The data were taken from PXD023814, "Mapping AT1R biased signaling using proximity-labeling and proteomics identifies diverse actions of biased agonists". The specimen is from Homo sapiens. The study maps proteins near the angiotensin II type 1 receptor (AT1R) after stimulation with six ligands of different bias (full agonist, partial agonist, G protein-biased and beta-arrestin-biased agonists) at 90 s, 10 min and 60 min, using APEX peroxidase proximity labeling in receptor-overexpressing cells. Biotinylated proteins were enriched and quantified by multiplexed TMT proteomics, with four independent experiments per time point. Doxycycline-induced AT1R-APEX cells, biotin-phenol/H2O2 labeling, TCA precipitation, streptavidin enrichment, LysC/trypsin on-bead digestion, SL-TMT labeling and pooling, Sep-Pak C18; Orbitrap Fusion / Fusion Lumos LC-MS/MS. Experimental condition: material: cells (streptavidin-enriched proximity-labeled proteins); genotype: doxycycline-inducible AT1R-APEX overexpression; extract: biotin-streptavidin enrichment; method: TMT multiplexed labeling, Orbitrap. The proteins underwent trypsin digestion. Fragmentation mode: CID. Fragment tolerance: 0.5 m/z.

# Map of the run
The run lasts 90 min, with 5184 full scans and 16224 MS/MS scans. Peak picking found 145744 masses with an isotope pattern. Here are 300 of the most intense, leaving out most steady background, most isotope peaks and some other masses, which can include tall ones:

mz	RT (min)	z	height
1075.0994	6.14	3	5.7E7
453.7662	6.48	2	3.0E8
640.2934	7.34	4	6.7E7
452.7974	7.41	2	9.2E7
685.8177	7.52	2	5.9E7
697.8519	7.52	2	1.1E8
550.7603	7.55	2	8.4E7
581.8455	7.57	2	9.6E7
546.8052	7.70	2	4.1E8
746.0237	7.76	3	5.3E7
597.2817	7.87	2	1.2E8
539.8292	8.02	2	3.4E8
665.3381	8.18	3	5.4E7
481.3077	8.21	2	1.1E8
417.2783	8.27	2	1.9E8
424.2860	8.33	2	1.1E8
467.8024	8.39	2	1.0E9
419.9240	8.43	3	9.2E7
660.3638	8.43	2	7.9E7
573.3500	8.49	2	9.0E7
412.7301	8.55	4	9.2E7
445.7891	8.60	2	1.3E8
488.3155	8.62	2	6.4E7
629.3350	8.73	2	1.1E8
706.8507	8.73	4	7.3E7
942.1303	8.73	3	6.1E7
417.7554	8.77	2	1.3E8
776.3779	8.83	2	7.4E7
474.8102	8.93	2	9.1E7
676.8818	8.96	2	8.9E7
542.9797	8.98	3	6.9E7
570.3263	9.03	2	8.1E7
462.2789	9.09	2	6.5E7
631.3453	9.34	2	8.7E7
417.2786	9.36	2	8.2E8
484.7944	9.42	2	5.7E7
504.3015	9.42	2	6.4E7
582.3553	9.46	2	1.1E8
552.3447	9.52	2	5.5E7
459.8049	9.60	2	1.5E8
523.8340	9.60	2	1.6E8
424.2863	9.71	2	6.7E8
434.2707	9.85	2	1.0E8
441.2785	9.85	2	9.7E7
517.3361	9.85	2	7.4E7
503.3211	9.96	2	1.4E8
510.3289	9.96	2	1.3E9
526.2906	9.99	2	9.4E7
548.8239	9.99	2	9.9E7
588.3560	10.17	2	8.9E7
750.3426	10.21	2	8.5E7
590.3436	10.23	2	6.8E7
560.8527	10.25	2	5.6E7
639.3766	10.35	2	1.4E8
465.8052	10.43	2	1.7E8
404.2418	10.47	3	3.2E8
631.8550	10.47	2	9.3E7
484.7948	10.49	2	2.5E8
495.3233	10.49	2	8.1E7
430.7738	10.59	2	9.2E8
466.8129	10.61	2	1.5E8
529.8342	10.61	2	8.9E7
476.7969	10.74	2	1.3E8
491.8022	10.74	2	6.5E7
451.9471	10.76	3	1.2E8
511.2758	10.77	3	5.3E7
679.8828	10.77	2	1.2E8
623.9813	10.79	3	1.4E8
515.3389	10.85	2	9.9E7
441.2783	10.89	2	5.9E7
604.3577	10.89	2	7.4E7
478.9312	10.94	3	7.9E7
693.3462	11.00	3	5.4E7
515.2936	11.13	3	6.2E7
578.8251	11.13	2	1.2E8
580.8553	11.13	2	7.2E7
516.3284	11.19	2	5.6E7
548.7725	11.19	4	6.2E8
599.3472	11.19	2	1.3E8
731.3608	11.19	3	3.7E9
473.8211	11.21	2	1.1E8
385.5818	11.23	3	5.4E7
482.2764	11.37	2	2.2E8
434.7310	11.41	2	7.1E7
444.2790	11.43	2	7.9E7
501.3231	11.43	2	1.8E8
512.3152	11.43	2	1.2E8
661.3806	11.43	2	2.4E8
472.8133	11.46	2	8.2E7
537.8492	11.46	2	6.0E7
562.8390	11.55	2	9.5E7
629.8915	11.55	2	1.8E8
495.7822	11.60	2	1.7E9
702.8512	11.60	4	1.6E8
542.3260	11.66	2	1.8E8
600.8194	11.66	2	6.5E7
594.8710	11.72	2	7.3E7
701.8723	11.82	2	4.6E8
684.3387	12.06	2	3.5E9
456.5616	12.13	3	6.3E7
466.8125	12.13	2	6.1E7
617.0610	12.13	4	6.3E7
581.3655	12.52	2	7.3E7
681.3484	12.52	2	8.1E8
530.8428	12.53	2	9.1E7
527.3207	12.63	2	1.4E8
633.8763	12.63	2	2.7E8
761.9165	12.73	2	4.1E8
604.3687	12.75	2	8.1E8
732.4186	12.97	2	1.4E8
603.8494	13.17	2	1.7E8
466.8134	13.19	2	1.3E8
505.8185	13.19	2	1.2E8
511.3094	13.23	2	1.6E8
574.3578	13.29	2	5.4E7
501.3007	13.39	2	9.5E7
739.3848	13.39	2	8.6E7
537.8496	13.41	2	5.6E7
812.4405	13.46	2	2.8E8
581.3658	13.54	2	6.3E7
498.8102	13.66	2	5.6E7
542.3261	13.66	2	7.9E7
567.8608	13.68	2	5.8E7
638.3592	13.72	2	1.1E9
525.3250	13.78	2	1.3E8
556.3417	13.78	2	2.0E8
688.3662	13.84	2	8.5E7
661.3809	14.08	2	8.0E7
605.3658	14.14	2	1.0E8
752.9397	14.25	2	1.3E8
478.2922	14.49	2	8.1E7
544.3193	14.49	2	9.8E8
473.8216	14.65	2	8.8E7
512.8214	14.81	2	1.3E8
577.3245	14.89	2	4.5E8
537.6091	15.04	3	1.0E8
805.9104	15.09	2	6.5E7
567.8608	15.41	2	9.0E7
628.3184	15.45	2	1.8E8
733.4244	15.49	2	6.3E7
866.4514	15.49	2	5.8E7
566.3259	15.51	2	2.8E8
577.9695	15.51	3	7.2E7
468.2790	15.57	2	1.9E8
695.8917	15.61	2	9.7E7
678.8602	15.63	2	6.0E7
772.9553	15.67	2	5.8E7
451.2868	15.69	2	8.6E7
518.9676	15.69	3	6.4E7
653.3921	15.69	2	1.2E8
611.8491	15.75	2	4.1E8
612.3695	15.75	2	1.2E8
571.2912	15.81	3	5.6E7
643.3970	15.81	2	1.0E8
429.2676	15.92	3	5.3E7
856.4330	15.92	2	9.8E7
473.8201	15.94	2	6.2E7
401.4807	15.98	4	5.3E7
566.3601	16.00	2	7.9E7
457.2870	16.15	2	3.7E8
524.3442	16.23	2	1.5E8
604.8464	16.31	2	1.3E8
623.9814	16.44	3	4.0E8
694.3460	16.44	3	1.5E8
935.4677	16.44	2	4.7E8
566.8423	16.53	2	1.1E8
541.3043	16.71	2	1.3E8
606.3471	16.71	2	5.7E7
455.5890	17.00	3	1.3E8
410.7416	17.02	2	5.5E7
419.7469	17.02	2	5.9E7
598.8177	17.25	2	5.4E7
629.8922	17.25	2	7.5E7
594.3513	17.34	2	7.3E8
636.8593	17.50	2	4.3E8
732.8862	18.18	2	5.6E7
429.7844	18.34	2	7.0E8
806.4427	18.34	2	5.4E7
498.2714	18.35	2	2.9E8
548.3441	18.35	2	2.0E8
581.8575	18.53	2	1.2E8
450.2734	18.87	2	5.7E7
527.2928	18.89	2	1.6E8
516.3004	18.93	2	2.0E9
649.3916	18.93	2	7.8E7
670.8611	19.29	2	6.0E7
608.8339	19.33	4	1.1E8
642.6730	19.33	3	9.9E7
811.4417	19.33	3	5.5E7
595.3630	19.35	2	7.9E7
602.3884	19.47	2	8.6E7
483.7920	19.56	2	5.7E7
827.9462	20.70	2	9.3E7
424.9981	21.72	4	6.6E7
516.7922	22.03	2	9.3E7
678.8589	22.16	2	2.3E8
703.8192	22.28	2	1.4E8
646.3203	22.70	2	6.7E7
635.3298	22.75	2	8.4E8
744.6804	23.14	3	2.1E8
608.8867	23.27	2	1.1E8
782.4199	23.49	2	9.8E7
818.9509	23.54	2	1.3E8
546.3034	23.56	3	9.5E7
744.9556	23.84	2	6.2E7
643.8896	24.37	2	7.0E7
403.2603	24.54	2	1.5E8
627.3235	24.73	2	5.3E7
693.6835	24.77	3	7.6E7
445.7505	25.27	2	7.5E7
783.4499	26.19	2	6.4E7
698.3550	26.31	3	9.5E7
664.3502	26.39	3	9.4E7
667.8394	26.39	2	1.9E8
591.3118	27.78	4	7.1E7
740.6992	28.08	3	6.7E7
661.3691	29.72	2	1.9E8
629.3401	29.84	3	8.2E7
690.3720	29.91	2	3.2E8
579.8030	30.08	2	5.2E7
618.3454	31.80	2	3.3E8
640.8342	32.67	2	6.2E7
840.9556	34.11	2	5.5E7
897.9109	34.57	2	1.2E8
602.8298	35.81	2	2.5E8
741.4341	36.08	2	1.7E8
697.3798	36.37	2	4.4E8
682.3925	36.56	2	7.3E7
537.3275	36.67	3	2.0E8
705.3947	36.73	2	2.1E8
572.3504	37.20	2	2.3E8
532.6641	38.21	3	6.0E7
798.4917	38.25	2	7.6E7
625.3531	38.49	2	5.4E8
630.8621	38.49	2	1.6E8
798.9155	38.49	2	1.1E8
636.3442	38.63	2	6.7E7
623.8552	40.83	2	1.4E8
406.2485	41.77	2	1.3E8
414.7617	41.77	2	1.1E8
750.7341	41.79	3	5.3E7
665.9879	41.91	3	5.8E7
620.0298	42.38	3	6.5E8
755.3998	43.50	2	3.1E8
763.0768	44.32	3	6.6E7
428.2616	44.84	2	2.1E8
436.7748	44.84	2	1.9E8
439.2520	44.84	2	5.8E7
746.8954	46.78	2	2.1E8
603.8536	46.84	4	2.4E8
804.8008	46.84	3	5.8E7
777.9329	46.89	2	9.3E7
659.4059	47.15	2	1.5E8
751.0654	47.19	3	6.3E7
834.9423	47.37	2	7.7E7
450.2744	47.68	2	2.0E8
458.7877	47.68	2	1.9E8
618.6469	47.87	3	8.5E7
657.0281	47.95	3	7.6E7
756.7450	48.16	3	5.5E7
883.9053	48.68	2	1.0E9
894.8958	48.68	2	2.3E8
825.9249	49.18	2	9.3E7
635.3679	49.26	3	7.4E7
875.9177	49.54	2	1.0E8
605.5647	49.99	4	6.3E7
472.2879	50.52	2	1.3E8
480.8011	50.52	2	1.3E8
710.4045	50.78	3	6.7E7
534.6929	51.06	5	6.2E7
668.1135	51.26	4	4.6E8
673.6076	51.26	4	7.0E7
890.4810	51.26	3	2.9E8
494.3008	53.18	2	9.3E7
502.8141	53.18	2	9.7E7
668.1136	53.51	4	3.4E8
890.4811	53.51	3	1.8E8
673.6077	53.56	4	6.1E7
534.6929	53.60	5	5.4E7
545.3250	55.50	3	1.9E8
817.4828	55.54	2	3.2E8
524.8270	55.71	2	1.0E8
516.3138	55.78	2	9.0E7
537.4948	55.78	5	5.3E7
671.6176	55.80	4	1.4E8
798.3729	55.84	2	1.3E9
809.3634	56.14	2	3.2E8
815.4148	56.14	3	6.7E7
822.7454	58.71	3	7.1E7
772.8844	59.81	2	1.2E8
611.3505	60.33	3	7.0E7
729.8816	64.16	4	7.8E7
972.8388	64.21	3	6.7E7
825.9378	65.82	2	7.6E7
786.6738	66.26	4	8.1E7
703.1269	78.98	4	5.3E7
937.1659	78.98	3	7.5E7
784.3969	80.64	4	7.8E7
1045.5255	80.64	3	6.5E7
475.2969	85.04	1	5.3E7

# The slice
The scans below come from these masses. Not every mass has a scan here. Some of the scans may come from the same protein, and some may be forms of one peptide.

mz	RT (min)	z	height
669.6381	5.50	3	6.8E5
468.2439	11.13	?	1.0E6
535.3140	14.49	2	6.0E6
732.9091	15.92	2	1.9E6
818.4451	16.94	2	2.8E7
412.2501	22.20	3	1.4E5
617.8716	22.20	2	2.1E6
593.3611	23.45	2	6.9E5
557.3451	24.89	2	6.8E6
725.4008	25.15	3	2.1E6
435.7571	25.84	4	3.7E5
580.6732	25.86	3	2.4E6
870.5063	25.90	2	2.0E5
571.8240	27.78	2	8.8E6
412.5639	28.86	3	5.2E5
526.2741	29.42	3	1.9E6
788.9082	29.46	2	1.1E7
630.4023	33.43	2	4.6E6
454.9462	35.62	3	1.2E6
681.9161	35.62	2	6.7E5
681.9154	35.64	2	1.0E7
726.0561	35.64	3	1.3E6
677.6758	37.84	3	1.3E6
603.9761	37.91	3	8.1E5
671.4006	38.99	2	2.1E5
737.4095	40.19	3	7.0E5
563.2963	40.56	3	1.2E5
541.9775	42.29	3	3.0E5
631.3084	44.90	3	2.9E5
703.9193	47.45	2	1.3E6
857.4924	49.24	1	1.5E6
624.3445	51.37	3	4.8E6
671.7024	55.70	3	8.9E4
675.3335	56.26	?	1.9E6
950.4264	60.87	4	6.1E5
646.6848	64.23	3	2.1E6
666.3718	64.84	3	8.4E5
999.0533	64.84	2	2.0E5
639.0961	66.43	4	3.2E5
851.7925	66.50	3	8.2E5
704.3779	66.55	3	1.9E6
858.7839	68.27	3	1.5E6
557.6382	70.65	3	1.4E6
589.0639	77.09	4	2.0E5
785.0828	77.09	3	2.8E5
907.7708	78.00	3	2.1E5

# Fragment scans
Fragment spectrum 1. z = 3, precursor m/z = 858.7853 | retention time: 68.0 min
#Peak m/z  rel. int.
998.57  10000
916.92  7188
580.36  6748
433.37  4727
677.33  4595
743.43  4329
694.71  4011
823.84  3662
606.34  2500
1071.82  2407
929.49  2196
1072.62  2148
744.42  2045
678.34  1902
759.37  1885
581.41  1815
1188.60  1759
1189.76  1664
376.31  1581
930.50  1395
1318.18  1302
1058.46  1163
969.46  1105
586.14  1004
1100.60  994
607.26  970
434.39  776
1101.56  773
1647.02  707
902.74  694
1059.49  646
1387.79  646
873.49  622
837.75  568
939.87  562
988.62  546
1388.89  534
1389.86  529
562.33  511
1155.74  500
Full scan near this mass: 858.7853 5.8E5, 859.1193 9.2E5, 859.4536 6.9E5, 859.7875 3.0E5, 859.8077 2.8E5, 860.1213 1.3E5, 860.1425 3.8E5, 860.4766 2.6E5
Candidate peptides: {"[TMT6plex]-NYVAPVDSIQAEEWYFGK[TMT6plex]": "90%"}
Peak assignments: y1 376.31 | y2 433.37 | y3 580.36 | y4 743.43 | y5 929.49 | y6 1058.46 | b3 606.34 | b4 677.33 | b6 873.49 | b7 988.62 | b9 1188.60 | b11 1387.79 | b11^2 694.71 | b12^2 759.37 | b13^2 823.84 | b14^2 916.92 | b16^2 1071.82 | y3-H2O 562.33 | y2 13C 434.39 | y3 13C 581.41 | b3 13C 607.26 | b4 13C 678.34 | y4 13C 744.42 | y5 13C 930.50 | y6 13C 1059.49 | b9 13C 1189.76 | b11 13C 1388.89

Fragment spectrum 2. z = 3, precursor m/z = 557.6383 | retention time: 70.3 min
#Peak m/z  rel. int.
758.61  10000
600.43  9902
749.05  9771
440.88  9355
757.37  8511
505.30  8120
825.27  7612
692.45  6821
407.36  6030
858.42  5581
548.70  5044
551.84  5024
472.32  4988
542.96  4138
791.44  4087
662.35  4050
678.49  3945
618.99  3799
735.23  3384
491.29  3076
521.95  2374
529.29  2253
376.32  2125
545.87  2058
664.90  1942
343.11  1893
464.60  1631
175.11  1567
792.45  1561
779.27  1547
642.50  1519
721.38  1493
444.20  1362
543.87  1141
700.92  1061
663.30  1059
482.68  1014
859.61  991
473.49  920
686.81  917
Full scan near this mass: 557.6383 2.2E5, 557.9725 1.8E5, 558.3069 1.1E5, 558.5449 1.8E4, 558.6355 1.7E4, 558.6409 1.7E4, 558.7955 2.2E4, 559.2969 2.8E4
Candidate peptides: {"[TMT6plex]-LEGLTDEINFLR + a sodium ion in place of a proton (+21.982 Da) (site open)": "90%"}
Peak assignments: y1 175.11 | y5 662.35 | y6^2 407.36 | y7^2 464.60 | y10^2 600.43 | y11^2 664.90 | b1 343.11 | b2 472.32 | b3 529.29 | b4 642.50 | b6 858.42 | b7^2 505.30 | b9^2 618.99 | b10^2 692.45 | b11^2 749.05 | a2 444.20 | precursor-H2O^3 551.84 | b2 13C 473.49 | y5 13C 663.30 | b6 13C 859.61

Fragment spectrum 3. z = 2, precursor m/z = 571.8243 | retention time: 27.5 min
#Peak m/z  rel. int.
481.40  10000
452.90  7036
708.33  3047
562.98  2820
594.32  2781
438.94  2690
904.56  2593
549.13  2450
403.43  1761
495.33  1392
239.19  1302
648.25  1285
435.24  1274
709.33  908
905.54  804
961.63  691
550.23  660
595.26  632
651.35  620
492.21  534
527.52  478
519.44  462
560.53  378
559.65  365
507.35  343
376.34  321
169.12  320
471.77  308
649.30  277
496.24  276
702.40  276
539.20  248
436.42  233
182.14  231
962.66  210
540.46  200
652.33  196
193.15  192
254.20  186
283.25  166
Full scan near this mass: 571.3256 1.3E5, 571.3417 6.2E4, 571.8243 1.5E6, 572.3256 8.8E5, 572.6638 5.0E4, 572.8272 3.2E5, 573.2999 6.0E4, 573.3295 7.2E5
Candidate peptides: {"[TMT6plex]-PPAVGGPVGY": "99%"}
Peak assignments: y1 182.14 | y2 239.19 | y4 435.24 | y5 492.21 | y6 549.13 | y7 648.25 | b3 495.33 | b4 594.32 | b5 651.35 | b6 708.33 | b8 904.56 | b9 961.63 | precursor-H2O^2 562.98 | y4 13C 436.42 | b3 13C 496.24 | y6 13C 550.23 | b4 13C 595.26 | y7 13C 649.30 | b5 13C 652.33 | b6 13C 709.33 | b8 13C 905.54 | b9 13C 962.66

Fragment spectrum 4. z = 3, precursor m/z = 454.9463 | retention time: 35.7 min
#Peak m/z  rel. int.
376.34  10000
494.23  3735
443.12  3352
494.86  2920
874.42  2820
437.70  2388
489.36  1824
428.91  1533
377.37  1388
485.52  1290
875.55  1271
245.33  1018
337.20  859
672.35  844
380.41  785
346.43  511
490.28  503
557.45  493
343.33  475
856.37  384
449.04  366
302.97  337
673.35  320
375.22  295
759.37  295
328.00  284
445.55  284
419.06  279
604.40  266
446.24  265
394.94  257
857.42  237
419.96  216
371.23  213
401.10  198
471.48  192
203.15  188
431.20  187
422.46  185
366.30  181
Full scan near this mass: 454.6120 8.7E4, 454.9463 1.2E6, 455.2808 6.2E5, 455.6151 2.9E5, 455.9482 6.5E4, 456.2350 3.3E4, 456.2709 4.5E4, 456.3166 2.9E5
Candidate peptides: {"[TMT6plex]-LLTDSDLK[TMT6plex]": "99%"}
Peak assignments: y1 376.34 | y2 489.36 | y2^2 245.33 | y3 604.40 | y4^2 346.43 | b1 343.33 | b3 557.45 | b4 672.35 | b5 759.37 | b5^2 380.41 | b6 874.42 | b6^2 437.70 | b7^2 494.23 | b5-H2O^2 371.23 | b6-H2O 856.37 | b6-H2O^2 428.91 | b7-H2O^2 485.52 | b4^2 or y4-H2O^2 337.20 | precursor-H2O^3 449.04 | y1 13C 377.37 | y2 13C 490.28 | b4 13C 673.35 | b6-H2O 13C 857.42 | b6 13C 875.55

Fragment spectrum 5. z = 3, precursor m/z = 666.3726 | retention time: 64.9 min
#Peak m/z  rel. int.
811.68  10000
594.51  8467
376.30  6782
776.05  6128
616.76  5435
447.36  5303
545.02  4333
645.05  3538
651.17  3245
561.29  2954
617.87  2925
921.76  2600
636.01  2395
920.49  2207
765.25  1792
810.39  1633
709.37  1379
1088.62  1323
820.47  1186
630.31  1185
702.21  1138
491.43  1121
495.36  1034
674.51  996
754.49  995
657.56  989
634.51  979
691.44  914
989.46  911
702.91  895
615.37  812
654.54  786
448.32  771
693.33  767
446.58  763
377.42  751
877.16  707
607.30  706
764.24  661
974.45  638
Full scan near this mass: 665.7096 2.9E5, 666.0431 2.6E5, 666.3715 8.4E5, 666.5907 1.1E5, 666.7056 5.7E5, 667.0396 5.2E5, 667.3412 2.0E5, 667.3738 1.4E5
Candidate peptides: {"[TMT6plex]-SLAEPDFVVTDFAK[TMT6plex]": "99%"}
Peak assignments: y1 376.30 | y2 447.36 | y4 709.37 | y5 810.39 | b4 630.31 | b7 989.46 | b7^2 495.36 | b8 1088.62 | b8^2 545.02 | b10^2 645.05 | b11^2 702.21 | b12^2 776.05 | b13^2 811.68 | y4-H2O 691.44 | b11-H2O^2 693.33 | y3 or b9^2 594.51 | y9^2 or b10-H2O^2 636.01 | y1 13C 377.42 | y2 13C 448.32

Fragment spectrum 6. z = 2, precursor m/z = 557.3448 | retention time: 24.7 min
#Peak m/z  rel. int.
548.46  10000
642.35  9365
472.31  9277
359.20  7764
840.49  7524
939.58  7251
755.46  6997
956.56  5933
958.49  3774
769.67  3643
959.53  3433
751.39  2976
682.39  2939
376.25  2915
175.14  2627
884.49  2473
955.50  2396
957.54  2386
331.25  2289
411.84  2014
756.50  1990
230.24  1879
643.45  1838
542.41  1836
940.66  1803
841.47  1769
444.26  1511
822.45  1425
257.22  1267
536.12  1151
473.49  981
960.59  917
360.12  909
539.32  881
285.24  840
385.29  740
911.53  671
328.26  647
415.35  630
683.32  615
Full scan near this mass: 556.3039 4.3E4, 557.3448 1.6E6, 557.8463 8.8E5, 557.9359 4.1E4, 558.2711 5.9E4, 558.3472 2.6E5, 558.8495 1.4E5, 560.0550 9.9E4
Candidate peptides: {"[TMT6plex]-ELPLSAVR": "99%"}
Peak assignments: y1 175.14 | y6 642.35 | y7 755.46 | b1 359.20 | b2 472.31 | b4 682.39 | b6 840.49 | b7 939.58 | y2-NH3 257.22 | y3-NH3 328.26 | y4-NH3 415.35 | b5-H2O 751.39 | b6-H2O 822.45 | a1 331.25 | a2 444.26 | a7 911.53 | precursor-H2O^2 548.46 | b1 13C 360.12 | b2 13C 473.49 | y6 13C 643.45 | b4 13C 683.32 | y7 13C 756.50 | b6 13C 841.47 | b7 13C 940.66

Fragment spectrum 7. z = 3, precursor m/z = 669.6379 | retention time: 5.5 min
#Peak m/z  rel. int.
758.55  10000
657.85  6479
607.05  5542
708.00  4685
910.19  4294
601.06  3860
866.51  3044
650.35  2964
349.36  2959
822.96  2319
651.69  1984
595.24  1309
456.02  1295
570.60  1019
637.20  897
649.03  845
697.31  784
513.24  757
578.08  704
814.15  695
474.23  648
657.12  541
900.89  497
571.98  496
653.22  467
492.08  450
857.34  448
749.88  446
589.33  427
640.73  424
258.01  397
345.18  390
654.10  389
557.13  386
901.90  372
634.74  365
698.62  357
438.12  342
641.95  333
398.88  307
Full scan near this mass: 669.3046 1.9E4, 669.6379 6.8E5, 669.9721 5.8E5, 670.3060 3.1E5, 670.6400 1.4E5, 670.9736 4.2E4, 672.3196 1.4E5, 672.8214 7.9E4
Candidate peptides: {"STSSETDC[Carbamidomethyl]NDNVPSHK[TMT6plex]": "99%"}
Peak assignments: y4 697.31 | y4^2 349.36 | y6^2 456.02 | y8^2 570.60 | y9^2 650.35 | y11^2 758.55 | y12^2 822.96 | y13^2 866.51 | y14^3 607.05 | b5 492.08 | b3-H2O 258.01 | y10^2 or b7 708.00 | y6 or y14^2 910.19

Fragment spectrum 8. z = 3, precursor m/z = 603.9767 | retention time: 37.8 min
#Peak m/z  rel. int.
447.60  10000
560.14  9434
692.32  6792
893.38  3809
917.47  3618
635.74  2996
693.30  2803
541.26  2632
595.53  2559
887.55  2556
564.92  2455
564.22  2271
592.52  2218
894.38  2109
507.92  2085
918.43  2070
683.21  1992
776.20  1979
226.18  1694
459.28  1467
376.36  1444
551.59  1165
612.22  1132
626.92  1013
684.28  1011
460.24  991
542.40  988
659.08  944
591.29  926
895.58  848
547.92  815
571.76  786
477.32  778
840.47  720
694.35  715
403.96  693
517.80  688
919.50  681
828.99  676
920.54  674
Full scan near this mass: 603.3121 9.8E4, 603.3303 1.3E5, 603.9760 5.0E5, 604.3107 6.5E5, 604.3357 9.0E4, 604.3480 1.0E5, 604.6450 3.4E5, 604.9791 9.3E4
Candidate peptides: {"[TMT6plex]-VDTFPQPLAAPQC[Carbamidomethyl]H": "90%"}
Peak assignments: y4 541.26 | y5 612.22 | y6 683.21 | y8 893.38 | y8^2 447.60 | y10^2 560.14 | b4 692.32 | b6 917.47 | b7^2 507.92 | b8^2 564.22 | b10^2 635.74 | y4 13C 542.40 | y6 13C 684.28 | b4 13C 693.30 | y8 13C 894.38 | b6 13C 918.43

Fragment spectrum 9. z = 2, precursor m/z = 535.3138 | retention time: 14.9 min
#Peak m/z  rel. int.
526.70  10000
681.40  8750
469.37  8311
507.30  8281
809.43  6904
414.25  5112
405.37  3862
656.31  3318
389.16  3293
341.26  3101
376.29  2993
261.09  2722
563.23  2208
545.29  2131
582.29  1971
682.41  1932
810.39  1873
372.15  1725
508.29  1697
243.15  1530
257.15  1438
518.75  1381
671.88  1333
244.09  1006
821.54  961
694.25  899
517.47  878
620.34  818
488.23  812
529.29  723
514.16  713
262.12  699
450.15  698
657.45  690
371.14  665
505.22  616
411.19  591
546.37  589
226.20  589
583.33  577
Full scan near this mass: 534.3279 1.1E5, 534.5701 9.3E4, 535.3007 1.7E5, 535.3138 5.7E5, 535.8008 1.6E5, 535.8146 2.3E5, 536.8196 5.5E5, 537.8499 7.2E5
Candidate peptides: {"[TMT6plex]-ALPAVQQN": "98%"}
Peak assignments: y2 261.09 | y3 389.16 | y4 488.23 | y6 656.31 | b2 414.25 | b4 582.29 | b5 681.40 | b6 809.43 | y2-H2O 243.15 | y3-H2O 371.14 | y3-NH3 372.15 | precursor-H2O^2 526.70 | b4 13C 583.33 | y6 13C 657.45 | b5 13C 682.41 | b6 13C 810.39

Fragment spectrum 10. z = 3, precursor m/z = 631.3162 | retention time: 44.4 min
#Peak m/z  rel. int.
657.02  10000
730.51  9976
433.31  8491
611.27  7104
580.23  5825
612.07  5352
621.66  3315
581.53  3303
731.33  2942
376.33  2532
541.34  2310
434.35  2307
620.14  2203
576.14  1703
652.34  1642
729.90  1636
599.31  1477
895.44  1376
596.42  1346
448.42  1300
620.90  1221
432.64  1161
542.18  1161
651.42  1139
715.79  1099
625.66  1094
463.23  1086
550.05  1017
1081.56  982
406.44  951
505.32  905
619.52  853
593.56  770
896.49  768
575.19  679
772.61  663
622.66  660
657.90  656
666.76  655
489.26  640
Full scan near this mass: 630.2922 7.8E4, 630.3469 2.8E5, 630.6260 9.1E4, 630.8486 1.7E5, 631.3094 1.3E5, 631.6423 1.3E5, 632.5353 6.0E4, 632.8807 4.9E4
Candidate peptides: {"[TMT6plex]-FM[Oxidation]EELGEC[Carbamidomethyl]AFGK[TMT6plex]": "99%"}
Peak assignments: y1 376.33 | y2 433.31 | y3 580.23 | y4 651.42 | y5^2 406.44 | y9^2 620.14 | b5 895.44 | b5^2 448.42 | b7 1081.56 | b7^2 541.34 | b8^2 621.66 | b9^2 657.02 | b10^2 730.51 | precursor-H2O^3 625.66 | y2 13C 434.35 | b5 13C 896.49

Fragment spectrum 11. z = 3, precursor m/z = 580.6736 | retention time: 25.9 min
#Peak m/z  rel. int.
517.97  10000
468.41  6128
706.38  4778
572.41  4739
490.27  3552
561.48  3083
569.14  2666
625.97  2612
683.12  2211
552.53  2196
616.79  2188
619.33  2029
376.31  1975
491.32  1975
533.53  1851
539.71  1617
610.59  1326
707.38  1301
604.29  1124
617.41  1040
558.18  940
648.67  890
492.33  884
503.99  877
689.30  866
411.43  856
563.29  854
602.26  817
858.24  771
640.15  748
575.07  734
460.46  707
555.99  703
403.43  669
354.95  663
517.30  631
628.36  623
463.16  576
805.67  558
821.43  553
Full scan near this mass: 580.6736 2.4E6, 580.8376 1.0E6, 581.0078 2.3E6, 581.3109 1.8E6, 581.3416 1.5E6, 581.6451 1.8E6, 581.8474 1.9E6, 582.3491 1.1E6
Candidate peptides: {"[TMT6plex]-HLEVLNVSENK[TMT6plex]": "99%"}
Peak assignments: y1 376.31 | y2 490.27 | y3 619.33 | y4 706.38 | y5 805.67 | y5^2 403.43 | y6^2 460.46 | b4^2 354.95 | b5 821.43 | b5^2 411.43 | b6^2 468.41 | b7^2 517.97 | b8^2 561.48 | b9^2 625.97 | b10^2 683.12 | y3-NH3 602.26 | y4-NH3 689.30 | b8-H2O^2 552.53 | b9-H2O^2 616.79 | y4 13C 707.38

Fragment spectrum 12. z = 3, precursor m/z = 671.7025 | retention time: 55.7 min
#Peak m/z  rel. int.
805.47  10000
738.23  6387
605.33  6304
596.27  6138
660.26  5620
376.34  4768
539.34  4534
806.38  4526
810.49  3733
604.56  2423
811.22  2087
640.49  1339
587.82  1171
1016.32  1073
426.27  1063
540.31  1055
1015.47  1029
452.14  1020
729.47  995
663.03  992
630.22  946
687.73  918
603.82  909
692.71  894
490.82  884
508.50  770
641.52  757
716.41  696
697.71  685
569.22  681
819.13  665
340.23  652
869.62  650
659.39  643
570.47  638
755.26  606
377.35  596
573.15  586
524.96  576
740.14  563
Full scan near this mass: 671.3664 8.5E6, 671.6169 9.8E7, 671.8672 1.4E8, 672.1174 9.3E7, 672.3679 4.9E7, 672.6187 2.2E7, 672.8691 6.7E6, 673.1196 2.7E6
Candidate peptides: {"[TMT6plex]-AYDLLPIENDTYK[TMT6plex]": "99%"}
Peak assignments: y1 376.34 | y2 539.34 | y3 640.49 | y4 755.26 | y5 869.62 | b5 805.47 | b6^2 452.14 | b7 1015.47 | b7^2 508.50 | b8^2 573.15 | b9^2 630.22 | b10^2 687.73 | b11^2 738.23 | y6-H2O^2 490.82 | b12-H2O^2 810.49 | y1 13C 377.35 | y2 13C 540.31 | b5 13C 806.38

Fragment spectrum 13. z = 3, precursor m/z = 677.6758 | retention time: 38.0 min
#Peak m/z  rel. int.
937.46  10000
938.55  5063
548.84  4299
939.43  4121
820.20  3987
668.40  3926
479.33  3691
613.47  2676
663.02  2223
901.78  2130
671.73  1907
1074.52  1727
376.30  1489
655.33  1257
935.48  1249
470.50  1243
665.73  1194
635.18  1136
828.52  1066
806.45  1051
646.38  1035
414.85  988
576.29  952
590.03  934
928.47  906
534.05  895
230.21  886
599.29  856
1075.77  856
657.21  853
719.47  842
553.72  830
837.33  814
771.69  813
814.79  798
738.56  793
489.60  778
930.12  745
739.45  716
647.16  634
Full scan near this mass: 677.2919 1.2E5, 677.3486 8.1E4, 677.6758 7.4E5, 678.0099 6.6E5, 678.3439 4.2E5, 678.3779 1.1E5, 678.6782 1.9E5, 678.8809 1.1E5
Candidate peptides: unassigned

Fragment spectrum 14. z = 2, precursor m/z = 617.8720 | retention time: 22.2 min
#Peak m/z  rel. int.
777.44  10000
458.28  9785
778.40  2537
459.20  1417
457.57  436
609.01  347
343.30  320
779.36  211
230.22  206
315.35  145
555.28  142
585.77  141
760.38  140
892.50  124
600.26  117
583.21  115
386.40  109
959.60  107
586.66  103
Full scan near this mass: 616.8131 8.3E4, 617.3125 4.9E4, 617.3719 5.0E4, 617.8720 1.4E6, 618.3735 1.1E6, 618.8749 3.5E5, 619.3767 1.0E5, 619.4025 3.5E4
Candidate peptides: {"[TMT6plex]-LDPPPPITR": "99%"}
Peak assignments: y7 777.44 | b1 343.30 | b2 458.28 | b7 959.60 | precursor-H2O^2 609.01 | b2 13C 459.20 | y7 13C 778.40

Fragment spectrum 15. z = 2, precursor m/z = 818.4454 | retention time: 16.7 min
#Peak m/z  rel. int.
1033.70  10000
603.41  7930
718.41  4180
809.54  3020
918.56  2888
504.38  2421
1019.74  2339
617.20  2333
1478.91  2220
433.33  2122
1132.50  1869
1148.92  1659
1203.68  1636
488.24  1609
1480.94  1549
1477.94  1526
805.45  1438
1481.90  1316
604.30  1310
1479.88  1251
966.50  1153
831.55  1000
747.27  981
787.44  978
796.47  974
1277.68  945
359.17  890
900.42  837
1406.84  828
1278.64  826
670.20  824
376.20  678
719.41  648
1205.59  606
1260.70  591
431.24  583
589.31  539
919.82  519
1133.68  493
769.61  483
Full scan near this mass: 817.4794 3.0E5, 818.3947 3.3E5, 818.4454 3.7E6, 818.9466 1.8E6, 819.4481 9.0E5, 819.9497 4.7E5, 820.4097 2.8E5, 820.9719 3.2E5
Candidate peptides: {"[TMT6plex]-EEETSIDVAGK[TMT6plex]": "99%"}
Peak assignments: y1 376.20 | y2 433.33 | y3 504.38 | y4 603.41 | y6 831.55 | y8 1019.74 | y9 1148.92 | y10 1277.68 | b1 359.17 | b2 488.24 | b3 617.20 | b5 805.45 | b7 1033.70 | b8 1132.50 | b9 1203.68 | b5-H2O 787.44 | b6-H2O 900.42 | a3 589.31 | y5 or b4 718.41 | y7 or b6 918.56 | precursor-H2O^2 809.54 | y4 13C 604.30 | b8 13C 1133.68 | y10 13C 1278.64

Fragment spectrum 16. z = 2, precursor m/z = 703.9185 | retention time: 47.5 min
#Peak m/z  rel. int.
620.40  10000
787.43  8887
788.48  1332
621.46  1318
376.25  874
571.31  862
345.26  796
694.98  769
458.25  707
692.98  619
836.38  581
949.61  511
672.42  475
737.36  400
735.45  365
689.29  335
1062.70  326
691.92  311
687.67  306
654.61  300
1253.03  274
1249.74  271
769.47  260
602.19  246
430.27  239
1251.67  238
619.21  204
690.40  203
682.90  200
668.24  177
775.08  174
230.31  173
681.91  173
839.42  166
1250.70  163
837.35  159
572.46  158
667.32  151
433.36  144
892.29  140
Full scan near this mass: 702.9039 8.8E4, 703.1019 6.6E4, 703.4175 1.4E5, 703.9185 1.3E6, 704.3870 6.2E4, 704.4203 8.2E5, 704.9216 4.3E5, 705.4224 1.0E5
Candidate peptides: {"[TMT6plex]-DIITDPFK[TMT6plex]": "99%"}
Peak assignments: y1 376.25 | y3 620.40 | y4 735.45 | y5 836.38 | y6 949.61 | y7 1062.70 | b1 345.26 | b2 458.25 | b3 571.31 | b4 672.42 | b5 787.43 | b5-H2O 769.47 | a2 430.27 | precursor-H2O^2 694.98 | b3 13C 572.46 | y3 13C 621.46 | b5 13C 788.48 | y5 13C 837.35

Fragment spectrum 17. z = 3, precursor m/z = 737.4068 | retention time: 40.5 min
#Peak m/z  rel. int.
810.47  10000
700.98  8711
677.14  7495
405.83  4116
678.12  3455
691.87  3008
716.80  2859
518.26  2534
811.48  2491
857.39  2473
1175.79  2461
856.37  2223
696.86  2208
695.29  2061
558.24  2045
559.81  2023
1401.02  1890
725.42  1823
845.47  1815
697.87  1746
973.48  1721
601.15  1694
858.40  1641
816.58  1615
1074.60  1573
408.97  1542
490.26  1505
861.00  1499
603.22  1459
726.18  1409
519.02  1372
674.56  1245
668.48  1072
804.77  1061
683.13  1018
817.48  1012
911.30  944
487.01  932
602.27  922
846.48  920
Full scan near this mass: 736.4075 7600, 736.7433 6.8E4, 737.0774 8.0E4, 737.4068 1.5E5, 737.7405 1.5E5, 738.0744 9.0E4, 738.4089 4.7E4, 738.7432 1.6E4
Candidate peptides: {"[TMT6plex]-SLGAHDPQTTQELLTTLR": "99%"}
Peak assignments: y4 490.26 | y5 603.22 | y7 845.47 | y8 973.48 | y9 1074.60 | y10 1175.79 | y12^2 700.98 | b4 558.24 | b5 695.29 | b6 810.47 | b6^2 405.83 | b8^2 518.26 | b13^2 804.77 | b14^2 861.00 | b15^2 911.30 | y12-H2O^2 691.87 | b9-H2O^2 559.81 | b11-H2O^2 674.56 | b6 13C 811.48 | y7 13C 846.48

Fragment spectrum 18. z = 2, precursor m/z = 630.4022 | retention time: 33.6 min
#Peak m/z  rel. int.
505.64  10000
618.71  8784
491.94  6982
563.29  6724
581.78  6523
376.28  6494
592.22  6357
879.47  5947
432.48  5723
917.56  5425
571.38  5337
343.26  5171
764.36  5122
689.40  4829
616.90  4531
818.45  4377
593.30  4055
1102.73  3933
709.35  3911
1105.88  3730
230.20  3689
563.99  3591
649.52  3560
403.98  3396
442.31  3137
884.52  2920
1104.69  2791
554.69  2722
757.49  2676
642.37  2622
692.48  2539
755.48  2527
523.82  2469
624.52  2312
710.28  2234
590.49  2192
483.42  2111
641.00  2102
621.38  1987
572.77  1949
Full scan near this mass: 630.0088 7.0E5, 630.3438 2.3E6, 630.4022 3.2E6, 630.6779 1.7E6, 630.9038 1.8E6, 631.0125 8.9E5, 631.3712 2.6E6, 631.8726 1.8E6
Candidate peptides: {"[TMT6plex]-LVEAIEK[TMT6plex]": "50%", "[TMT6plex]-LVEALEK[TMT6plex]": "50%"}
Peak assignments under the best match: y1 376.28 | y4 689.40 | y5 818.45 | y6 917.56 | b1 343.26 | b2 442.31 | b3 571.38 | b4 642.37 | b5 755.48 | b6 884.52 | b4-H2O 624.52 | precursor-H2O^2 621.38

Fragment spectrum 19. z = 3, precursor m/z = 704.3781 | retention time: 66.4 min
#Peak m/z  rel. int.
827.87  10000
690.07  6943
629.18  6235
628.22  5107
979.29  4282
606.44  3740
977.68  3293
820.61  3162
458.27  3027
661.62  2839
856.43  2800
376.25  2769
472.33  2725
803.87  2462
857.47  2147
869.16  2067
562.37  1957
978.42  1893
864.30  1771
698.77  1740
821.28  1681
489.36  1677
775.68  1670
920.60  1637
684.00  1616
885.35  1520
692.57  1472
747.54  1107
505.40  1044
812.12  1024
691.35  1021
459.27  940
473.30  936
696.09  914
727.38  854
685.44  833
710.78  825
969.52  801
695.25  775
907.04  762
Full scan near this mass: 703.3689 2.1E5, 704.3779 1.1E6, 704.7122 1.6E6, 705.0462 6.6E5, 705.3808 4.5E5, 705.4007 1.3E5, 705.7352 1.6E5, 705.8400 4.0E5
Candidate peptides: {"[TMT6plex]-LDGLVETPTGYIESLPR + a sodium ion in place of a proton (+21.982 Da) (site open)": "40%", "[TMT6plex]-STVIAMMTQEVEGEK[TMT6plex]": "20%"}
Peak assignments under the best match: y4 472.33 | y15^2 827.87 | y16^2 885.35 | b2 458.27 | b4 628.22 | b5 727.38 | b7 979.29 | b13^2 820.61 | b14^2 864.30 | b15^2 920.60 | b2 13C 459.27 | y4 13C 473.30

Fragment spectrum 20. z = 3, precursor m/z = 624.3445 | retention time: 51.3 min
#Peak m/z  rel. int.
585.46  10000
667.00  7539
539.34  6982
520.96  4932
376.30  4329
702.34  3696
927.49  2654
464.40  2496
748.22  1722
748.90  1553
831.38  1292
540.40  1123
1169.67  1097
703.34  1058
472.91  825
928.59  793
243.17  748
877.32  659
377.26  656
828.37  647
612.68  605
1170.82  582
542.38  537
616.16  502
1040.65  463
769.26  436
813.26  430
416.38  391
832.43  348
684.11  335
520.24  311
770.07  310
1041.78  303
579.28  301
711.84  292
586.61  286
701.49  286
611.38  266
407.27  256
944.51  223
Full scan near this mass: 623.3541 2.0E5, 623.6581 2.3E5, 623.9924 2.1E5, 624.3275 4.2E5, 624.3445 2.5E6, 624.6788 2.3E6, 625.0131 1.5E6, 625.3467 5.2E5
Candidate peptides: {"[TMT6plex]-LTGDPDVLEYYK[TMT6plex]": "99%"}
Peak assignments: y1 376.30 | y2 539.34 | y3 702.34 | y4 831.38 | y5 944.51 | y5^2 472.91 | b4 616.16 | b6 828.37 | b7 927.49 | b7^2 464.40 | b8 1040.65 | b8^2 520.96 | b9 1169.67 | b9^2 585.46 | b10^2 667.00 | b11^2 748.22 | y1 13C 377.26 | y2 13C 540.40 | y3 13C 703.34 | y4 13C 832.43 | b7 13C 928.59 | b8 13C 1041.78 | b9 13C 1170.82

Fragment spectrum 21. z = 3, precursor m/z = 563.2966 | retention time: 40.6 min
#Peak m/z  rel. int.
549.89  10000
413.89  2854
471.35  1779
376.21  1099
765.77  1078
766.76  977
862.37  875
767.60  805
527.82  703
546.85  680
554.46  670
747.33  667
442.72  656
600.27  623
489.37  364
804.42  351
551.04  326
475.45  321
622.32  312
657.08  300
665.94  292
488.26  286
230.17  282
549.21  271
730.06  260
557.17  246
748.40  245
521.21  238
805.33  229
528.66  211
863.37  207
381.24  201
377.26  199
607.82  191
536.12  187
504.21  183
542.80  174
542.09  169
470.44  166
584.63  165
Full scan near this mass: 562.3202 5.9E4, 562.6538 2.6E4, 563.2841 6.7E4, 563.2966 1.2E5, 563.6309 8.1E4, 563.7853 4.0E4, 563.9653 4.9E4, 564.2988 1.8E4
Candidate peptides: {"[TMT6plex]-YGAPEDWELK[TMT6plex] + a sodium ion in place of a proton (+21.982 Da) (site open)": "40%"}
Peak assignments: y1 376.21 | y2 489.37 | y4 804.42 | b3 521.21 | b5 747.33 | b6^2 442.72 | y5^2 or y2-H2O 471.35 | y1 13C 377.26 | b5 13C 748.40 | y4 13C 805.33

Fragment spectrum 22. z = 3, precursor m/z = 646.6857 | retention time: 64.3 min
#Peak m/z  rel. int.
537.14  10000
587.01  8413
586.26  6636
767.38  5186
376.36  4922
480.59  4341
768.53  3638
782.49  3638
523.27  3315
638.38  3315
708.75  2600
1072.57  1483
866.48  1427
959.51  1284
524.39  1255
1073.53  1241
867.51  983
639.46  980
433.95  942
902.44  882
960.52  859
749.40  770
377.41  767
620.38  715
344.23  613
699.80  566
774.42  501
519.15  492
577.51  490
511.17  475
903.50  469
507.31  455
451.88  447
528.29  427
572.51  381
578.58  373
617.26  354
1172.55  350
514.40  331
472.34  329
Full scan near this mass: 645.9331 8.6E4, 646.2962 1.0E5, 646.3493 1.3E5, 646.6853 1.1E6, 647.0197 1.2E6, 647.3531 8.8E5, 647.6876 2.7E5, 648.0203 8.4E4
Candidate peptides: {"[TMT6plex]-ELGNMQGLVEDFK[TMT6plex]": "99%"}
Peak assignments: y1 376.36 | y2 523.27 | y3 638.38 | y4 767.38 | y5 866.48 | y5^2 433.95 | b2 472.34 | b5 774.42 | b6 902.44 | b6^2 451.88 | b7 959.51 | b7^2 480.59 | b8 1072.57 | b8^2 537.14 | b9^2 586.26 | b11^2 708.75 | y3-H2O 620.38 | y4-H2O 749.40 | b9-H2O^2 577.51 | y1 13C 377.41 | y2 13C 524.39 | y3 13C 639.46 | y5 13C 867.51 | b6 13C 903.50 | b7 13C 960.52 | b8 13C 1073.53

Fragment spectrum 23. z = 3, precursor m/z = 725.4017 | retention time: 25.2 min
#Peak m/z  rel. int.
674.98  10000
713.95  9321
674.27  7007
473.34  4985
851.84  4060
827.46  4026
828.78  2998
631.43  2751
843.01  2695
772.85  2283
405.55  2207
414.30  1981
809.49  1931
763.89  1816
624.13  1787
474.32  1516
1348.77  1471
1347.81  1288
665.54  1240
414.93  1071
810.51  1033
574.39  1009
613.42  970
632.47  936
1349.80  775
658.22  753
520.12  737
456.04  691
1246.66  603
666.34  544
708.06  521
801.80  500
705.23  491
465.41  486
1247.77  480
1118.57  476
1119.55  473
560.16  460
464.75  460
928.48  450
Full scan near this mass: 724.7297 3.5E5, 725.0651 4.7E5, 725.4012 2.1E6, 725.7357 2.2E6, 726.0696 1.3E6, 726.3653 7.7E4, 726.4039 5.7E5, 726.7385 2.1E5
Candidate peptides: {"[TMT6plex]-TEVVMNSQQTPVGTPK[TMT6plex]": "90%"}
Peak assignments: y2 473.34 | y3 574.39 | y4 631.43 | y6 827.46 | y6^2 414.30 | y7 928.48 | y7^2 464.75 | b8 1118.57 | b9 1246.66 | b9^2 624.13 | b10 1347.81 | b10^2 674.27 | b12^2 772.85 | b14^2 851.84 | y4-H2O 613.42 | y6-H2O 809.49 | b10-H2O^2 665.54 | b11-H2O^2 713.95 | b12-H2O^2 or b12-NH3^2 763.89 | y2 13C 474.32 | y4 13C 632.47 | b9 13C 1247.77

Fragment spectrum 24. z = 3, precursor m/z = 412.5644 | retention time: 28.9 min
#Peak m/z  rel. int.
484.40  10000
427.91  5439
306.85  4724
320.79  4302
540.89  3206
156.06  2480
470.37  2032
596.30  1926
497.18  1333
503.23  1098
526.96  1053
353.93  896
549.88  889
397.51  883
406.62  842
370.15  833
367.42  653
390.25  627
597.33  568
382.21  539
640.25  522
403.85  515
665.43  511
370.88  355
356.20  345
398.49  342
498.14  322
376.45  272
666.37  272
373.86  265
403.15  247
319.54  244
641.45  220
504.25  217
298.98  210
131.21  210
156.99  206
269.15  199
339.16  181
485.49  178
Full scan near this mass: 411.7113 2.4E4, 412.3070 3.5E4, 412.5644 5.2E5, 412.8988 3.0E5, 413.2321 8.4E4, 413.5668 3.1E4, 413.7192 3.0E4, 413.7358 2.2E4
Candidate peptides: {"[TMT6plex]-C[Carbamidomethyl]LHVDLLH": "99%"}
Peak assignments: y1 156.06 | y2 269.15 | y3 382.21 | y4 497.18 | y5 596.30 | b1 390.25 | b2 503.23 | b3 640.25 | b3^2 320.79 | b4^2 370.15 | b5^2 427.91 | b6^2 484.40 | b7^2 540.89 | precursor-H2O^3 406.62 | y4 13C 498.14 | b2 13C 504.25 | y5 13C 597.33

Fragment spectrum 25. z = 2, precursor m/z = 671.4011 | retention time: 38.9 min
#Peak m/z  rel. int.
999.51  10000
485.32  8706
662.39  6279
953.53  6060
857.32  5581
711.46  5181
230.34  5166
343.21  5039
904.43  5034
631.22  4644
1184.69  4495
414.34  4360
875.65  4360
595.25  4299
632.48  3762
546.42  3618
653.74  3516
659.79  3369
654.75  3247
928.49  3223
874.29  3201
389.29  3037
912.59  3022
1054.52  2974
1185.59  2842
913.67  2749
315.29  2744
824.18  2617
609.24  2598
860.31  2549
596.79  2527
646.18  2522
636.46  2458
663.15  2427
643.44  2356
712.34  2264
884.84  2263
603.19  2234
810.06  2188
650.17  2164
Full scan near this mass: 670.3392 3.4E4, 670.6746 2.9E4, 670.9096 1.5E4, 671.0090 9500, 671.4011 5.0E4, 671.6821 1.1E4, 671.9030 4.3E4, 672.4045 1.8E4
Candidate peptides: {"[TMT6plex]-IAAPELETLR": "99%"}
Peak assignments: y3 389.29 | y5 631.22 | y7 857.32 | y8 928.49 | y9 999.51 | b1 343.21 | b2 414.34 | b3 485.32 | b5 711.46 | b7 953.53 | b8 1054.52 | a1 315.29 | precursor-H2O^2 662.39 | b5 13C 712.34

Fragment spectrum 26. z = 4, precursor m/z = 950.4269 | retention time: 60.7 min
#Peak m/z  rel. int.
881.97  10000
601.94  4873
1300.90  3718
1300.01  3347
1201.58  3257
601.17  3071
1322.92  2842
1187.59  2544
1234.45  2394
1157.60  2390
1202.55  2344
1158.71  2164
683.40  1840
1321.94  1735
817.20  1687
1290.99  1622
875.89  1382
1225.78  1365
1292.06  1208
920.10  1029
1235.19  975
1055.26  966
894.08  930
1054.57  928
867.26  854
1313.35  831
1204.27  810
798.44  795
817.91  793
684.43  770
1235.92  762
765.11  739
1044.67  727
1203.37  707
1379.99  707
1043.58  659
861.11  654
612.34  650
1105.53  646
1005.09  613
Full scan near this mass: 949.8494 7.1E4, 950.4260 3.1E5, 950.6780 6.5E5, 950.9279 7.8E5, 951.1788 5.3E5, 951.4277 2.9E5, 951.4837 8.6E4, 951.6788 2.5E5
Candidate peptides: {"[TMT6plex]-LGLGIDEDDPTADDTSAAVTEEMPPLEGDDDTSR + a sodium ion in place of a proton (+21.982 Da) (site open)": "40%"}
Peak assignments: y7 765.11 | y8 894.08 | y11 1201.58 | y11^2 601.17 | y25^2 1321.94 | b5 683.40 | b6 798.44 | b9 1157.60 | b19^2 1043.58 | b22^2 1234.45 | b23^2 1300.01 | b5 13C 684.43 | y11 13C 1202.55

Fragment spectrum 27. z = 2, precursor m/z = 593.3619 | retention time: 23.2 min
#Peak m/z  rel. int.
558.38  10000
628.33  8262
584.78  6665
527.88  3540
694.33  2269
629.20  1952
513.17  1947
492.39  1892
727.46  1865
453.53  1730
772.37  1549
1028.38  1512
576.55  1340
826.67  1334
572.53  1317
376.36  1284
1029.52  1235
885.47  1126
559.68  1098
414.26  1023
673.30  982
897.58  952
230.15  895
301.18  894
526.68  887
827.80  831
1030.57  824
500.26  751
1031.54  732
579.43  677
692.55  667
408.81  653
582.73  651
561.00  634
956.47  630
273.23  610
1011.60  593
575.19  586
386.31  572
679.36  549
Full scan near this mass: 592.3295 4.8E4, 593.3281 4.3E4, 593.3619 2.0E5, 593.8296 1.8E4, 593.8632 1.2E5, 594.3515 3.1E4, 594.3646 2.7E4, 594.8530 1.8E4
Candidate peptides: {"[TMT6plex]-AIASTPGALR": "75%"}
Peak assignments: y5 513.17 | y8 772.37 | y9 885.47 | b1 301.18 | b2 414.26 | b5 673.30 | b9 1011.60 | a1 273.23 | a2 386.31 | precursor-H2O^2 584.78

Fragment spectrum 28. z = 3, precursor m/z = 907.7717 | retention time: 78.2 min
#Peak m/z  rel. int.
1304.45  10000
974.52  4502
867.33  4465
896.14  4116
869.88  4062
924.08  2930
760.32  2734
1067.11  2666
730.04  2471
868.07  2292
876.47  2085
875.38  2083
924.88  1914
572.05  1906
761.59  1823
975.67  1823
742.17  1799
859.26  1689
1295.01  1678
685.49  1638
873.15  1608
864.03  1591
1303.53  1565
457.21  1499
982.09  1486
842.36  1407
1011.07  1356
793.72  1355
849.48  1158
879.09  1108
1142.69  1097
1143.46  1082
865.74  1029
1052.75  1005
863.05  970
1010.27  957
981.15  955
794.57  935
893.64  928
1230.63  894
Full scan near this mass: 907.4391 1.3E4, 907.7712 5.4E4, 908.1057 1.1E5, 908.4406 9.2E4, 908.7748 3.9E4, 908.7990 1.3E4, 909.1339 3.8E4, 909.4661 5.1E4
Candidate peptides: unidentified

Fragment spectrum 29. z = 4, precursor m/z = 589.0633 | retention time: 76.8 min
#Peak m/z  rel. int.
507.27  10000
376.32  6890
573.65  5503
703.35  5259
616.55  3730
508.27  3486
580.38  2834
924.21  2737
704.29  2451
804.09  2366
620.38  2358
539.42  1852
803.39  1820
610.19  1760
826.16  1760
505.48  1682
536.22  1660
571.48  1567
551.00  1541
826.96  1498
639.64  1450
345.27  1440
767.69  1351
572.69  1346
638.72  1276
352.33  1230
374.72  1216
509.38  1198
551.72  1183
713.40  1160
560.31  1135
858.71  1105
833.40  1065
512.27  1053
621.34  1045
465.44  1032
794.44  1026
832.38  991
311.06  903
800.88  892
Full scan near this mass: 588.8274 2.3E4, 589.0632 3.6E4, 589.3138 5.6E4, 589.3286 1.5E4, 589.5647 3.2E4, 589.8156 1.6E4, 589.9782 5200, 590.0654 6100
Candidate peptides: {"[TMT6plex]-PGTMSPESFLEEAQIMK[TMT6plex]": "90%"}
Peak assignments: y1 376.32 | y2 507.27 | y3 620.38 | y4^2 374.72 | y7^2 539.42 | y12^2 826.16 | b10^2 638.72 | b13^2 803.39 | b15^2 924.21 | b13-H2O^2 794.44 | b5 or b11^2 703.35 | y2 13C 508.27 | y3 13C 621.34

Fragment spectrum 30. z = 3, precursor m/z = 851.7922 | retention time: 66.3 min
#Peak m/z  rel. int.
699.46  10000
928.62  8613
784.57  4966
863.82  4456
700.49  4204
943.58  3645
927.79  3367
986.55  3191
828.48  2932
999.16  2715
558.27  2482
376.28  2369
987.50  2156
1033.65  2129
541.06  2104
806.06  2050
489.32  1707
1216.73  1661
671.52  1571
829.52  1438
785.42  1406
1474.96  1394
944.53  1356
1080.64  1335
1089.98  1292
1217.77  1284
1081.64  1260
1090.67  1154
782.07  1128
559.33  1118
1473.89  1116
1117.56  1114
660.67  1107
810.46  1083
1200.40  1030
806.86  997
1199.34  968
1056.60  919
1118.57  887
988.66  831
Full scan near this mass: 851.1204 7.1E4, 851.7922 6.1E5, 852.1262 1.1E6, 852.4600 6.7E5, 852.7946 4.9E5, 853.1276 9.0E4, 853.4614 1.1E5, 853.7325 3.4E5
Candidate peptides: {"[TMT6plex]-NVDLLSDMVQEHDEPILK[TMT6plex]": "99%"}
Peak assignments: y1 376.28 | y2 489.32 | y4 699.46 | y5 828.48 | y6 943.58 | y7 1080.64 | y7^2 541.06 | b3 558.27 | b4 671.52 | b7 986.55 | b8 1117.56 | b9 1216.73 | b11 1473.89 | b12^2 806.06 | b13^2 863.82 | b14^2 927.79 | b17^2 1089.98 | y5-H2O 810.46 | b5 or y11^2 784.57 | b3 13C 559.33 | y4 13C 700.49 | y5 13C 829.52 | y6 13C 944.53 | b7 13C 987.50 | b8 13C 1118.57 | b9 13C 1217.77

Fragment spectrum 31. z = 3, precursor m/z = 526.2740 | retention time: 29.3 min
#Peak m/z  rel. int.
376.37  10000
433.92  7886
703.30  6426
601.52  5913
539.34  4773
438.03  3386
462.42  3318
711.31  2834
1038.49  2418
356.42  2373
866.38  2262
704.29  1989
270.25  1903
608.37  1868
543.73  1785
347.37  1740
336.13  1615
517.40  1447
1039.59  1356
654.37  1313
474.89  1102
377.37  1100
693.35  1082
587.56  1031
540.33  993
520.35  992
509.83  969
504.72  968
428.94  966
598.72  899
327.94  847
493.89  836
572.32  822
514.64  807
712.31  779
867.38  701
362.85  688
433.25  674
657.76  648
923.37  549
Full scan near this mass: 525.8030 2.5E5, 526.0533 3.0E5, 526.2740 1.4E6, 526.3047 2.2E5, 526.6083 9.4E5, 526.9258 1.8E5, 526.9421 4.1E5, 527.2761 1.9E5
Candidate peptides: {"[TMT6plex]-LNDMYGDYK[TMT6plex]": "99%"}
Peak assignments: y1 376.37 | y2 539.34 | y2^2 270.25 | y3 654.37 | y3^2 327.94 | y4 711.31 | y4^2 356.42 | y5^2 438.03 | b3 572.32 | b4 703.30 | b5 866.38 | b5^2 433.92 | b6 923.37 | b6^2 462.42 | b7 1038.49 | b8^2 601.52 | y4-H2O^2 347.37 | y5-H2O^2 428.94 | y1 13C 377.37 | y2 13C 540.33 | b4 13C 704.29 | y4 13C 712.31 | b5 13C 867.38 | b7 13C 1039.59

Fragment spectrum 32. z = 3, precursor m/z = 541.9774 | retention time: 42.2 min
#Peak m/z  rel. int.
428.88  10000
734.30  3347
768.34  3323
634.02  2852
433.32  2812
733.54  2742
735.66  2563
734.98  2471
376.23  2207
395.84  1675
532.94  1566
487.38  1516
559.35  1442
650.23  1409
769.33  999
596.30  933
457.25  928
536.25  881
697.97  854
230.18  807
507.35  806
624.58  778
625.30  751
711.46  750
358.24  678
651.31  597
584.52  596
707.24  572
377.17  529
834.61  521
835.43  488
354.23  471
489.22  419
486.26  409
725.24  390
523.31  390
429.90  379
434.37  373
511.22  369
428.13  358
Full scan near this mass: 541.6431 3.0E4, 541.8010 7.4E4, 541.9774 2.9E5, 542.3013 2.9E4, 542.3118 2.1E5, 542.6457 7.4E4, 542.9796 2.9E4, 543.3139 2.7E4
Candidate peptides: {"[TMT6plex]-QVPVDVVEMK[TMT6plex] plus a sodium ion in place of a proton (+21.982 Da), site not determined": "90%"}
Peak assignments: y1 376.23 | y2 507.35 | y5 834.61 | y8^2 584.52 | y9^2 634.02 | b2 457.25 | b5^2 395.84 | b8^2 559.35 | y2-H2O 489.22 | y1 13C 377.17

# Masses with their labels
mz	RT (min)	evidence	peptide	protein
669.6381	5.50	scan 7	STSSETDC[Carbamidomethyl]NDNVPSHK[TMT6plex]	GAB1
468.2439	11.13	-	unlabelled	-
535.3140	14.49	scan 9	[TMT6plex]-ALPAVQQN	UBA1
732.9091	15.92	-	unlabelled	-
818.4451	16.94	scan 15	[TMT6plex]-EEETSIDVAGK[TMT6plex]	SLC16A1
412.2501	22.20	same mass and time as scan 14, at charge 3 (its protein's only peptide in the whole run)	[TMT6plex]-LDPPPPITR	C1orf226 (rests on one peptide)
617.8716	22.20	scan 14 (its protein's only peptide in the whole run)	[TMT6plex]-LDPPPPITR	C1orf226 (rests on one peptide)
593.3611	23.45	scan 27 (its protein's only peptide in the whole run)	[TMT6plex]-AIASTPGALR (uncertain)	PWWP4, if the peptide is right (rests on one peptide)
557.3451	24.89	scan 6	[TMT6plex]-ELPLSAVR	ROR1
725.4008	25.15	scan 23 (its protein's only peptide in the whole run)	[TMT6plex]-TEVVMNSQQTPVGTPK[TMT6plex]	PALM (rests on one peptide)
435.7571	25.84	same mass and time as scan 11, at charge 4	[TMT6plex]-HLEVLNVSENK[TMT6plex]	TBCE
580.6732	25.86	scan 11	[TMT6plex]-HLEVLNVSENK[TMT6plex]	TBCE
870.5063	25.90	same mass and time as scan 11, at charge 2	[TMT6plex]-HLEVLNVSENK[TMT6plex]	TBCE
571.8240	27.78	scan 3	[TMT6plex]-PPAVGGPVGY	SLC16A1
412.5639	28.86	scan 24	[TMT6plex]-C[Carbamidomethyl]LHVDLLH	ABCC1
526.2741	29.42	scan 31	[TMT6plex]-LNDMYGDYK[TMT6plex]	SLC16A1
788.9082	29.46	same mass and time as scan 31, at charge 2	[TMT6plex]-LNDMYGDYK[TMT6plex]	SLC16A1
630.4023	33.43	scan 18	[TMT6plex]-LVEAIEK[TMT6plex] (I or L uncertain)	MACF1 (or a close relative)
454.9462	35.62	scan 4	[TMT6plex]-LLTDSDLK[TMT6plex]	PALS2
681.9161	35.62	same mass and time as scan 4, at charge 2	[TMT6plex]-LLTDSDLK[TMT6plex]	PALS2
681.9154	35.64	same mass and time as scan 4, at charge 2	[TMT6plex]-LLTDSDLK[TMT6plex]	PALS2
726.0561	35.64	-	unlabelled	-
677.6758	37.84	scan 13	unlabelled	-
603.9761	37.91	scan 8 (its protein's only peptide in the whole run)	[TMT6plex]-VDTFPQPLAAPQC[Carbamidomethyl]H	FTSJ1 (rests on one peptide)
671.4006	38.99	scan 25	[TMT6plex]-IAAPELETLR	PALS2
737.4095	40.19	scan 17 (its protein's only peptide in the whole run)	[TMT6plex]-SLGAHDPQTTQELLTTLR	TTC38 (rests on one peptide)
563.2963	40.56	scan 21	[TMT6plex]-YGAPEDWELK[TMT6plex] + a sodium ion in place of a proton (+21.982 Da) (site open) (only a guess)	TBCE, if the peptide is right
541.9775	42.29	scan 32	[TMT6plex]-QVPVDVVEMK[TMT6plex] and a sodium ion in place of a proton (+21.982 Da), position not fixed by the fragments	EIF3B
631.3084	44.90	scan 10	[TMT6plex]-FM[Oxidation]EELGEC[Carbamidomethyl]AFGK[TMT6plex]	ROR1
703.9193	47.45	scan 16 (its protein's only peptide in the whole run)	[TMT6plex]-DIITDPFK[TMT6plex]	AS3MT (rests on one peptide)
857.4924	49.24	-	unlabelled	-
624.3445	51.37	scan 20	[TMT6plex]-LTGDPDVLEYYK[TMT6plex]	GAB1
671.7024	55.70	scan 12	[TMT6plex]-AYDLLPIENDTYK[TMT6plex]	STXBP3
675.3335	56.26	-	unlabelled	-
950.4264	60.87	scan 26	[TMT6plex]-LGLGIDEDDPTADDTSAAVTEEMPPLEGDDDTSR + a sodium ion in place of a proton (+21.982 Da) (site open) (only a guess)	HSP90AA1, if the peptide is right
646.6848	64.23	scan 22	[TMT6plex]-ELGNMQGLVEDFK[TMT6plex]	KRT8 (or a close relative)
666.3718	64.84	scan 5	[TMT6plex]-SLAEPDFVVTDFAK[TMT6plex]	UBA1
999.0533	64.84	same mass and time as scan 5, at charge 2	[TMT6plex]-SLAEPDFVVTDFAK[TMT6plex]	UBA1
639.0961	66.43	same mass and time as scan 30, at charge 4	[TMT6plex]-NVDLLSDMVQEHDEPILK[TMT6plex]	NAP1L1
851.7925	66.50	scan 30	[TMT6plex]-NVDLLSDMVQEHDEPILK[TMT6plex]	NAP1L1
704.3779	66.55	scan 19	[TMT6plex]-LDGLVETPTGYIESLPR, carrying a sodium ion in place of a proton (+21.982 Da) at an undetermined site (only a guess)	NAP1L1, if the peptide is right
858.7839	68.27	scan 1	[TMT6plex]-NYVAPVDSIQAEEWYFGK[TMT6plex]	FYN (or a close relative)
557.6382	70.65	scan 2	[TMT6plex]-LEGLTDEINFLR and a sodium ion in place of a proton (+21.982 Da), position not fixed by the fragments	KRT8 (or a close relative)
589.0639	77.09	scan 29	[TMT6plex]-PGTMSPESFLEEAQIMK[TMT6plex]	FYN
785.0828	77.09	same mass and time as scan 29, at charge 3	[TMT6plex]-PGTMSPESFLEEAQIMK[TMT6plex]	FYN
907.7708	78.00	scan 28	unlabelled	-

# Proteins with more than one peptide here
- Scans 1 and 29: 2 peptides of Tyrosine-protein kinase Fyn (FYN, P06241). These scans cover residues 136-153 and 303-319 of its 537 residues. 1 of the peptides could also come from a close relative.
- Scans 2 and 22: 2 peptides of Keratin, type II cytoskeletal 8 (KRT8, P05787). These scans cover residues 164-176 and 214-225 of its 483 residues.
- Scans 3, 15 and 31: 3 peptides of Monocarboxylate transporter 1 (SLC16A1, P53985). These scans cover residues 2-11, 412-420 and 463-473 of its 500 residues.
- Scans 4 and 25: 2 peptides of Protein PALS2 (PALS2, Q9NZW5). These scans cover residues 456-465 and 480-487 of its 540 residues.
- Scans 5 and 9: 2 peptides of Ubiquitin-like modifier-activating enzyme 1 (UBA1, P22314). These scans cover residues 309-322 and 369-376 of its 1058 residues.
- Scans 6 and 10: 2 peptides of Inactive tyrosine-protein kinase transmembrane receptor ROR1 (ROR1, Q01973). These scans cover residues 467-486 of its 937 residues.
- Scans 7 and 20: 2 peptides of GRB2-associated-binding protein 1 (GAB1, Q13480). These scans cover residues 38-49 and 206-221 of its 694 residues.